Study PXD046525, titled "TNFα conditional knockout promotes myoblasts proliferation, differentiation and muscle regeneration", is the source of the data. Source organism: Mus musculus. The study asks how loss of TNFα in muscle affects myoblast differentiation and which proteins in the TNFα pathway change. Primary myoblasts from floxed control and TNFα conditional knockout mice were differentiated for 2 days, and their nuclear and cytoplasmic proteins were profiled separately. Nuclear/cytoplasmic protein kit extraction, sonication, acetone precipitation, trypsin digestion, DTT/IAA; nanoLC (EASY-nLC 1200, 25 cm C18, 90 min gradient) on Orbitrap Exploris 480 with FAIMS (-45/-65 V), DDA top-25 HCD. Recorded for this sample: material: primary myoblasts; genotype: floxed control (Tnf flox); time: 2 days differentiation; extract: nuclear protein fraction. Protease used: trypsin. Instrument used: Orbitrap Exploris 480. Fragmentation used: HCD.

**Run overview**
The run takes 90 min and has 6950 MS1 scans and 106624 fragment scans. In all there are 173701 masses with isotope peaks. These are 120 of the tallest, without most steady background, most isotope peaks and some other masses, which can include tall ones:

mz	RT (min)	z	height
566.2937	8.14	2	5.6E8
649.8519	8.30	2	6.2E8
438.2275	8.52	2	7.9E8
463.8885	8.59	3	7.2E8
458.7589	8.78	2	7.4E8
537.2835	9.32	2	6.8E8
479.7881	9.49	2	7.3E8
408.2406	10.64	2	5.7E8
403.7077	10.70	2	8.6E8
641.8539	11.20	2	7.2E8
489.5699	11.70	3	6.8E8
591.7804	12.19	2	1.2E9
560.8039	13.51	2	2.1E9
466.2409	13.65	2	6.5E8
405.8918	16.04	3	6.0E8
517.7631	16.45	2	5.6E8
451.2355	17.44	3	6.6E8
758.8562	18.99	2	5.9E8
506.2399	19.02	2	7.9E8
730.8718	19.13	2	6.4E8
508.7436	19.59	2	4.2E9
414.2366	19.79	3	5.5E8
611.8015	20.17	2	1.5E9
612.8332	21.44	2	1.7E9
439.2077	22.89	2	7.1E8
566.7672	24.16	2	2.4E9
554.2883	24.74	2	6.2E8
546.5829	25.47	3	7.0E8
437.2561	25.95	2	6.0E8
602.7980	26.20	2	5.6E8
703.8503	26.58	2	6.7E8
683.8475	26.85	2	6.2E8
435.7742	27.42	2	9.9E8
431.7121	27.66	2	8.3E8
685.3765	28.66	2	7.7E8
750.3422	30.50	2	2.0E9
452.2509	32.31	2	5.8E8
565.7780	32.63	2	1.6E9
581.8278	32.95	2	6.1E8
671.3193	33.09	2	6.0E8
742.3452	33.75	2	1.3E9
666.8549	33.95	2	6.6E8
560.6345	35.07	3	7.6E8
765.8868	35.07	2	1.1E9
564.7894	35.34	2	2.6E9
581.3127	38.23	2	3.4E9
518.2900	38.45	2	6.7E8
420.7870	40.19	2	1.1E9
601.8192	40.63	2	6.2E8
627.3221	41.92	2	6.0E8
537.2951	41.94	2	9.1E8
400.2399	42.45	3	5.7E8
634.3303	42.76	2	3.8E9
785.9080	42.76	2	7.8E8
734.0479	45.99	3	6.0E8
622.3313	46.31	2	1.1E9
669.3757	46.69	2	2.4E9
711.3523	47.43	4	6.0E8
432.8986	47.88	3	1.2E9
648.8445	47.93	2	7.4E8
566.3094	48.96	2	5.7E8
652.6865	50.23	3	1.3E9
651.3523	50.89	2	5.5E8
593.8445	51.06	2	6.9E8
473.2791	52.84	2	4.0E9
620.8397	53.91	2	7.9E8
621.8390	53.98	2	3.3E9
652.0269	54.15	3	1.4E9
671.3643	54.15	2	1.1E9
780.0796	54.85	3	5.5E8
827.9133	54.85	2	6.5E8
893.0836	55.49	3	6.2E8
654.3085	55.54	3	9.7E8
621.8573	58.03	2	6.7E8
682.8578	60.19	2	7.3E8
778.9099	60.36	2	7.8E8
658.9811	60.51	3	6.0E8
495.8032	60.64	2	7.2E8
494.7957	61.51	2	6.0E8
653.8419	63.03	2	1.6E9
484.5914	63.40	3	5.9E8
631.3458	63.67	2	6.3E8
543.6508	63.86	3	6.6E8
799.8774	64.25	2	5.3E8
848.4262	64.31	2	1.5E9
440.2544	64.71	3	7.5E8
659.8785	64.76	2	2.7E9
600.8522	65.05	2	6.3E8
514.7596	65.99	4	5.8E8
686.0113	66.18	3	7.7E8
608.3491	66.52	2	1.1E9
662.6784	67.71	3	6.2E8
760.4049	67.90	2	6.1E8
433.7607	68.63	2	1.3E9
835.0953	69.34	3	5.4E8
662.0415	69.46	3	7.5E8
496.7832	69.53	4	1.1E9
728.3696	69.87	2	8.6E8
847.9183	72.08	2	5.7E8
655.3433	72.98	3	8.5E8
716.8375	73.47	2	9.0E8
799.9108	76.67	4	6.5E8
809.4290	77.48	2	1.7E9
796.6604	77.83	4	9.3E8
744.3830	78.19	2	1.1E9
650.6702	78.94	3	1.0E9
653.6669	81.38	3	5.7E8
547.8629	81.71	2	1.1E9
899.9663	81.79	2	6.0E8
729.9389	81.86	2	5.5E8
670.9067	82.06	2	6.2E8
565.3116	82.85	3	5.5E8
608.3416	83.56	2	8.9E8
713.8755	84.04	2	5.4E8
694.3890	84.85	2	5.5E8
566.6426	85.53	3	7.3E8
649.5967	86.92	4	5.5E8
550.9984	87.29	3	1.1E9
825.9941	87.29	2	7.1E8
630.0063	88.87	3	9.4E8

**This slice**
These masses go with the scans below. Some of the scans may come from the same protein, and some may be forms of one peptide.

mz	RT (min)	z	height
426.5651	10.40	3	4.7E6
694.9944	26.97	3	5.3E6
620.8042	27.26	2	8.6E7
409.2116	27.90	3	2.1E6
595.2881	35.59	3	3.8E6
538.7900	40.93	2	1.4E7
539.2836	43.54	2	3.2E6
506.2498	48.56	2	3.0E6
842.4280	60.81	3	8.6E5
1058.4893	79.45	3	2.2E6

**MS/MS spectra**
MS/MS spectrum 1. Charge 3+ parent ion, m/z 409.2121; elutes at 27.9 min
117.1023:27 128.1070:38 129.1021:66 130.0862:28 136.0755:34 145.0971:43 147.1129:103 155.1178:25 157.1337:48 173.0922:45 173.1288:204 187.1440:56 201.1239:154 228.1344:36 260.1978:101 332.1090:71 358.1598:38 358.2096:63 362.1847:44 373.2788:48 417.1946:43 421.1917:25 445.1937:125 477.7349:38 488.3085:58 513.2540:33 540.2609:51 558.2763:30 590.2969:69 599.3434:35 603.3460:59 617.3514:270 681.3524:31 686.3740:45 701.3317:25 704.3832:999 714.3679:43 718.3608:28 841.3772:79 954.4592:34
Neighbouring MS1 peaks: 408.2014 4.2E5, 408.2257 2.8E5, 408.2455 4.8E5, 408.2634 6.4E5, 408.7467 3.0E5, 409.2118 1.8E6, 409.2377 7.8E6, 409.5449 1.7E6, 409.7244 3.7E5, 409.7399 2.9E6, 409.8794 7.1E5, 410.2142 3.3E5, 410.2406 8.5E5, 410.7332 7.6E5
Matches: {"VTALC[Carbamidomethyl]WHPNK": 0.99}
From: Gem-associated protein 5 (Gemin5, Q8BX17)
Interpreted peaks: 129.1021 y1-H2O | 130.0862 y1-NH3 | 147.1129 y1 | 173.1288 a2 | 201.1239 b2 | 358.2096 y3 | 421.1917 y6(2+) | 477.7349 y7(2+) | 513.2540 y8(2+) | 540.2609 b9(2+) | 681.3524 y5 | 841.3772 y6 | 954.4592 y7
Probably mixed in: LSEDIIK, 2+, precursor 409.24. Ions: 260.1978 y2 | 373.2788 y3 | 445.1937 b4 | 488.3085 y4 | 558.2763 b5 | 617.3514 y5 | 704.3832 y6

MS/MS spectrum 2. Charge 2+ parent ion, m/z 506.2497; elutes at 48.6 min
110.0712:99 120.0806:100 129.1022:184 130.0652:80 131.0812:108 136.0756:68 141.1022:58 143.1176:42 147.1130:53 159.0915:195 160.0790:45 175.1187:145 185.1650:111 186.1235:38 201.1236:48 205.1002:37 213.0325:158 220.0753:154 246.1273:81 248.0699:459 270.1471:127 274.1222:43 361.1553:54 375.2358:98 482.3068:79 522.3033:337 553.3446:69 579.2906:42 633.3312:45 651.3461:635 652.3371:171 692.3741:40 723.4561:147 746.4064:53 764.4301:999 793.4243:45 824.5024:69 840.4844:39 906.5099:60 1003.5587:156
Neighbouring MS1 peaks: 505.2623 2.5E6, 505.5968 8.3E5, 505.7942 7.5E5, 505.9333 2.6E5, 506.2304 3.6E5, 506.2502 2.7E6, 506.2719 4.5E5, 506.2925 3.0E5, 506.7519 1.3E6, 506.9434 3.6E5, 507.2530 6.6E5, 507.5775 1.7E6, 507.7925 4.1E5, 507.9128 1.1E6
Matches: {"SC[Carbamidomethyl]LEFSLR": 0.99}
From: E3 ubiquitin-protein transferase MAEA (Maea, Q4VC33)
Interpreted peaks: 120.0806 imm F | 175.1187 y1 | 201.1236 internal-SL | 220.0753 a2 | 246.1273 internal-C[Carbamidomethyl]L-CO | 248.0699 b2 | 274.1222 internal-C[Carbamidomethyl]L | 361.1553 b3 | 375.2358 y3 | 522.3033 y4 | 633.3312 y5-H2O | 651.3461 y5 | 764.4301 y6

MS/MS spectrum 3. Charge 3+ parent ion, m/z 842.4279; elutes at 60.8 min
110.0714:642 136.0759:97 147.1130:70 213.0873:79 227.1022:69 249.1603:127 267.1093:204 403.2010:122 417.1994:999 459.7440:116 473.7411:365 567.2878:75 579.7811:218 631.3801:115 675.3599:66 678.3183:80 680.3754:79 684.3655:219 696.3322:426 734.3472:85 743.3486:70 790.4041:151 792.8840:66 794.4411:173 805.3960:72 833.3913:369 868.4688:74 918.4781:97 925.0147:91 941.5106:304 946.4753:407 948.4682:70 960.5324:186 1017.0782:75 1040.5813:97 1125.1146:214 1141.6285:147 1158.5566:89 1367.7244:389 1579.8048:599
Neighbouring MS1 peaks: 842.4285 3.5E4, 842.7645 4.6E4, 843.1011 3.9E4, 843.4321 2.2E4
Matches: {"HELSTQHIPDPETVFYTGQVVK": 0.99}
From: Protein RRP5 homolog (Pdcd11, Q6NS46)
Interpreted peaks: 110.0714 imm H | 136.0759 imm Y | 147.1130 y1 | 213.0873 internal-PD | 227.1022 internal-PE | 267.1093 b2 | 417.1994 b7(2+) | 473.7411 b8(2+) | 579.7811 b10(2+) | 631.3801 y6 | 675.3599 y12-H2O(2+) | 678.3183 b6-H2O | 684.3655 y12(2+) | 696.3322 b6 | 734.3472 b13-H2O(2+) | 743.3486 b13(2+) | 790.4041 y14(2+) | 792.8840 b14(2+) | 794.4411 y7 | 805.3960 a7 | 833.3913 b7 | 918.4781 a8 | 941.5106 y8 | 946.4753 b8 | 1040.5813 y9 | 1141.6285 y10 | 1158.5566 b10 | 1367.7244 y12 | 1579.8048 y14

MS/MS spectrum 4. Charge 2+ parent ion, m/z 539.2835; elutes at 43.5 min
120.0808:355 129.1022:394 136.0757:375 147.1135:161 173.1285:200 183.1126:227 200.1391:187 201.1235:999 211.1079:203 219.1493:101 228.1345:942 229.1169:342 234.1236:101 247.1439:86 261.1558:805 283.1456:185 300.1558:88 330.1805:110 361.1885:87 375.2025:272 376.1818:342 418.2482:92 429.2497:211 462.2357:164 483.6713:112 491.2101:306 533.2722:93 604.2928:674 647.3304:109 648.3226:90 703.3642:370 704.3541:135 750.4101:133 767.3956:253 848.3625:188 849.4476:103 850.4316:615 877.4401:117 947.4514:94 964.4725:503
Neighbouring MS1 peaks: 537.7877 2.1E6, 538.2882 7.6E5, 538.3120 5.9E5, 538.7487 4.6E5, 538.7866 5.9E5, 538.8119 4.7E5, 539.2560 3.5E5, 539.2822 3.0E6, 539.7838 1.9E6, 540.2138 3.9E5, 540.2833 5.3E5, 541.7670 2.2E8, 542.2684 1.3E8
Matches: {"INFVIDN[Deamidated]NK": 0.95}
From: Cold shock domain-containing protein E1 (Csde1, Q91W50)
Interpreted peaks: 120.0808 imm F | 129.1022 y1-H2O | 147.1135 y1 | 200.1391 a2 | 201.1235 internal-ID-CO | 211.1079 b2-NH3 | 219.1493 internal-FV-CO | 228.1345 b2 | 229.1169 internal-ID | 247.1439 internal-FV | 261.1558 y2 | 361.1885 internal-NFV | 375.2025 b3 | 376.1818 y3 | 491.2101 y4 | 604.2928 y5 | 703.3642 y6 | 850.4316 y7 | 947.4514 y8-NH3 | 964.4725 y8

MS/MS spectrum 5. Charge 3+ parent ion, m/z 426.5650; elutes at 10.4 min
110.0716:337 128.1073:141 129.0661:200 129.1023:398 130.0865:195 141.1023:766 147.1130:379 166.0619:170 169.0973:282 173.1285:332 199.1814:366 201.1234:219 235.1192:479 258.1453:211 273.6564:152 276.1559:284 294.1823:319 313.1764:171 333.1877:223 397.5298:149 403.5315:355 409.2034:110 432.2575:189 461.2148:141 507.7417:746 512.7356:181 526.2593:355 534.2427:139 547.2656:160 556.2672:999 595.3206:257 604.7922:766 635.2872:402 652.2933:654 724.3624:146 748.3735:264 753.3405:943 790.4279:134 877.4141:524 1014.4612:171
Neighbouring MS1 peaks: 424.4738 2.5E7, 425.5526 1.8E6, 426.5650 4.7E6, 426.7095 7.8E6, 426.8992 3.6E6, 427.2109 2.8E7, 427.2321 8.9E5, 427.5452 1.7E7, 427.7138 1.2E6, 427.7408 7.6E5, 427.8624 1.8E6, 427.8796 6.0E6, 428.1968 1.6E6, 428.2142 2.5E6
Matches: {"LLC[Carbamidomethyl]TIQQHHK": 0.90}
From: Gem-associated protein 5 (Gemin5, Q8BX17)
Interpreted peaks: 110.0716 imm H | 129.1023 y1-H2O | 130.0865 y1-NH3 | 147.1130 y1 | 199.1814 a2 | 526.2593 y8(2+) | 790.4279 y6
Probably mixed in: APPHELTEEEK, 3+, precursor 427.21. Ions: 169.0973 b2 | 276.1559 y2 | 534.2427 y4 | 635.2872 y5 | 748.3735 y6 | 877.4141 y7

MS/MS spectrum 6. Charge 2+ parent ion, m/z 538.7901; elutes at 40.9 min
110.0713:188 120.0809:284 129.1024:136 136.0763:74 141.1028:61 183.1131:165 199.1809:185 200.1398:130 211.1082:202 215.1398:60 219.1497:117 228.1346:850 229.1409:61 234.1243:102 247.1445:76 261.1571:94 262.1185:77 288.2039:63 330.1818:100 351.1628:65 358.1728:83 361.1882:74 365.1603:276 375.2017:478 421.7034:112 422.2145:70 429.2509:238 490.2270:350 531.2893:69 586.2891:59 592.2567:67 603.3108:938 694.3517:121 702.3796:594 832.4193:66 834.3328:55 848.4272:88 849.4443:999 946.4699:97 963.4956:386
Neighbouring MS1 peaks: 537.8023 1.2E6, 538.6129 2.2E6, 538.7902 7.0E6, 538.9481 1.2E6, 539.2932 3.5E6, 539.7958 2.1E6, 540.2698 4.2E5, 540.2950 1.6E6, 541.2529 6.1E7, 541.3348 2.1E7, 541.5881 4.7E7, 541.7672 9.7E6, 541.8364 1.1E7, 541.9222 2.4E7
Against scan 4, this peptide measures about 0.99 Da lighter. Recurring here: scan 4's b2, b3 and y2. Shifted by that mass: that scan's y4 to 490.2270, y5 to 603.3108, y7 to 849.4443, y8 to 963.4956.
Matches: {"INFVIDNNK": 0.99}
From: Cold shock domain-containing protein E1 (Csde1, Q91W50)
Interpreted peaks: 120.0809 imm F | 129.1024 y1-H2O | 200.1398 a2 | 211.1082 b2-NH3 | 219.1497 internal-FV-CO | 228.1346 b2 | 234.1243 internal-NF-CO | 247.1445 internal-FV | 261.1571 y2 | 262.1185 internal-NF | 358.1728 b3-NH3 | 361.1882 internal-NFV | 375.2017 b3 | 490.2270 y4 | 586.2891 y5-NH3 | 603.3108 y5 | 702.3796 b6 | 832.4193 y7-NH3 | 849.4443 y7 | 946.4699 y8-NH3 | 963.4956 y8

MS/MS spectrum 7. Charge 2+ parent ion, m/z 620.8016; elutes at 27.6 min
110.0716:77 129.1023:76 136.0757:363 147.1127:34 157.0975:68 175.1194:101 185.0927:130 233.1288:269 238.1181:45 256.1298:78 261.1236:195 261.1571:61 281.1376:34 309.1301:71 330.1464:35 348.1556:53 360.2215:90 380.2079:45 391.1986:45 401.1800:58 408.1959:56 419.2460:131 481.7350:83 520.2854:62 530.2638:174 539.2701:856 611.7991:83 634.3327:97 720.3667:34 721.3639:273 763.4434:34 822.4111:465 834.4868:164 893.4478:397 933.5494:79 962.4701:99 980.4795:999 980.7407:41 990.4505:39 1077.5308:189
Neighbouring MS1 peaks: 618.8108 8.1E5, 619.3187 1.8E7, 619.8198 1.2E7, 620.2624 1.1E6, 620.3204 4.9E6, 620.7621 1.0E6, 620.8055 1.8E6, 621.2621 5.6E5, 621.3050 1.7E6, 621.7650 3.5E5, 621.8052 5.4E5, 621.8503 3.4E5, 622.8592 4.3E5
Matches: {"YPSATSNTPFR": 0.99}
From: Gem-associated protein 5 (Gemin5, Q8BX17)
Interpreted peaks: 136.0757 imm Y | 157.0975 internal-PS-CO | 175.1194 y1 | 185.0927 internal-PS | 233.1288 a2 | 238.1181 internal-PSA-H2O | 256.1298 internal-PSA | 261.1236 b2 | 330.1464 b3-H2O | 348.1556 b3 | 401.1800 b4-H2O | 481.7350 y9-H2O(2+) | 520.2854 y4 | 530.2638 y10-H2O(2+) | 539.2701 y10(2+) | 611.7991 precursor-H2O(2+) | 634.3327 y5 | 721.3639 y6 | 822.4111 y7 | 893.4478 y8 | 962.4701 y9-H2O | 980.4795 y9 | 1077.5308 y10

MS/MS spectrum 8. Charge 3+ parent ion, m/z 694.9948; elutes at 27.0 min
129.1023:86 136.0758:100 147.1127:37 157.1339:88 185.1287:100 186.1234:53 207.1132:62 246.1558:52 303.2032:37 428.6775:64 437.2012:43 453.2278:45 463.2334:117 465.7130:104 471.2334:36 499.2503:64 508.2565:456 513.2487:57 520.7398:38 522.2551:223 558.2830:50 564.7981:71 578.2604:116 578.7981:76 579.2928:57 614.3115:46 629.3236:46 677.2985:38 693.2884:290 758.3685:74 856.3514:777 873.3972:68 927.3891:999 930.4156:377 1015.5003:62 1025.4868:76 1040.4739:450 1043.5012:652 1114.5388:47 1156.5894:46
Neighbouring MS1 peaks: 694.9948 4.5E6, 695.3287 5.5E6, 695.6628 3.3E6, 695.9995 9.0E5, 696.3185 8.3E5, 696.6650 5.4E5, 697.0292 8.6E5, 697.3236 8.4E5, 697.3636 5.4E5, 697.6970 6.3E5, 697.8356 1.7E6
Matches: {"GKDKEAEDGIIAYDDC[Carbamidomethyl]GVK": 0.99}
From: Cold shock domain-containing protein E1 (Csde1, Q91W50)
Interpreted peaks: 129.1023 y1-H2O | 136.0758 imm Y | 147.1127 y1 | 157.1339 internal-IA-CO | 185.1287 internal-IA | 186.1234 b2 | 303.2032 y3 | 428.6775 y7(2+) | 437.2012 b8(2+) | 463.2334 y4 | 465.7130 b9(2+) | 513.2487 b10-H2O(2+) | 520.7398 y9(2+) | 522.2551 b10(2+) | 558.2830 b5 | 578.2604 y5 | 578.7981 b11(2+) | 614.3115 b12(2+) | 629.3236 b6 | 693.2884 y6 | 758.3685 b7 | 856.3514 y7 | 873.3972 b8 | 927.3891 y8 | 930.4156 b9 | 1015.5003 a10 | 1025.4868 b10-H2O | 1040.4739 y9 | 1043.5012 b10 | 1156.5894 b11

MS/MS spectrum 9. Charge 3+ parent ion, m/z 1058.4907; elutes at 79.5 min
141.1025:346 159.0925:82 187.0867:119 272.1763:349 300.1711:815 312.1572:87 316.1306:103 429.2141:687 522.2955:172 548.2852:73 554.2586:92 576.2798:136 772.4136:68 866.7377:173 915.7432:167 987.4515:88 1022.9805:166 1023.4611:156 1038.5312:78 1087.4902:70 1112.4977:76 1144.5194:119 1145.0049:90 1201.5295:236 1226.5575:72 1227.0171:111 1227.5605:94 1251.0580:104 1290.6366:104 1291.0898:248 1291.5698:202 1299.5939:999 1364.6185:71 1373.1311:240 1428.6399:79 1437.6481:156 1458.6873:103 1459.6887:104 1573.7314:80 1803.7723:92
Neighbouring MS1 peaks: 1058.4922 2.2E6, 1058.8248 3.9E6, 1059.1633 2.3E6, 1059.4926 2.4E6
Matches: {"LWEFPVNNEAGLDDDGSEFHEHIFLDK": 0.99}
From: Small ribosomal subunit protein mS31 (Mrps31, Q61733)
Interpreted peaks: 159.0925 imm W | 272.1763 a2 | 300.1711 b2 | 316.1306 internal-WE | 429.2141 b3 | 522.2955 y4 | 548.2852 a4 | 554.2586 internal-PVNNE | 576.2798 b4 | 772.4136 b6 | 987.4515 y17(2+) | 1022.9805 y18(2+) | 1038.5312 y8 | 1087.4902 y19(2+) | 1112.4977 b9-NH3 | 1144.5194 y20(2+) | 1201.5295 b21(2+) | 1251.0580 y22(2+) | 1291.0898 y23-NH3(2+) | 1299.5939 y23(2+) | 1364.6185 y24-NH3(2+) | 1373.1311 y24(2+) | 1428.6399 y25-H2O(2+) | 1437.6481 y25(2+) | 1458.6873 y12 | 1459.6887 y12 iso1 | 1573.7314 y13 | 1803.7723 y15

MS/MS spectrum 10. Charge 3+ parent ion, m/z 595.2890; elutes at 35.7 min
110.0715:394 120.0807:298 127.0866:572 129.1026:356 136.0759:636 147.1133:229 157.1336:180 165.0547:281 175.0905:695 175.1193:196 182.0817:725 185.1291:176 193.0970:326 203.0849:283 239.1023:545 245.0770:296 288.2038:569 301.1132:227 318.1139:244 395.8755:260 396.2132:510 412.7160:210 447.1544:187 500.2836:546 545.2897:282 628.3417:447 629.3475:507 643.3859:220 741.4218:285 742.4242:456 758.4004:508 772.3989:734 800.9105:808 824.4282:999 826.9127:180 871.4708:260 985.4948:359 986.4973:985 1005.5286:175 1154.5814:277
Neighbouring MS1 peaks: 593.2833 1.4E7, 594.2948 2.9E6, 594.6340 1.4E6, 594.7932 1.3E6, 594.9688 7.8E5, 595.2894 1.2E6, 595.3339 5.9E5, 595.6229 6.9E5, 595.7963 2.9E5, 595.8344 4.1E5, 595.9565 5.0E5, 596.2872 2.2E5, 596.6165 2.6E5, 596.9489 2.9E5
Matches: {"MN[Deamidated]GQVVC[Carbamidomethyl]AVPHNLESK": 0.70}
From: Cold shock domain-containing protein E1 (Csde1, Q91W50), if the peptide is right
Interpreted peaks: 110.0715 imm H | 129.1026 y1-H2O | 147.1133 y1 | 412.7160 y7(2+) | 824.4282 y7 | 826.9127 y15(2+) | 1154.5814 y10

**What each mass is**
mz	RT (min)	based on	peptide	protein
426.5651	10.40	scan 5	LLC[Carbamidomethyl]TIQQHHK	Gemin5
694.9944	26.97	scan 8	GKDKEAEDGIIAYDDC[Carbamidomethyl]GVK	Csde1
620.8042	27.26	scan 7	YPSATSNTPFR	Gemin5
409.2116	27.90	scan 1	VTALC[Carbamidomethyl]WHPNK	Gemin5
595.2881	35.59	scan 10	MN[Deamidated]GQVVC[Carbamidomethyl]AVPHNLESK (uncertain)	Csde1, if the peptide is right
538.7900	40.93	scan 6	INFVIDNNK	Csde1
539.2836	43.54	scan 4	INFVIDN[Deamidated]NK	Csde1
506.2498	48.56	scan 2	SC[Carbamidomethyl]LEFSLR	Maea
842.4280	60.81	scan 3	HELSTQHIPDPETVFYTGQVVK	Pdcd11
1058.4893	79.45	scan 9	LWEFPVNNEAGLDDDGSEFHEHIFLDK	Mrps31

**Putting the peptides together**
- Scans 1, 5 and 7: 3 peptides of Gem-associated protein 5 (Gemin5, Q8BX17). These scans cover residues 429-438, 570-579 and 1188-1198 of its 1502 residues.
- Scans 4, 6 and 8: 2 peptides of Cold shock domain-containing protein E1 (Csde1, Q91W50). These scans cover residues 158-166 and 449-467 of its 798 residues. Scan 10 may belong here too.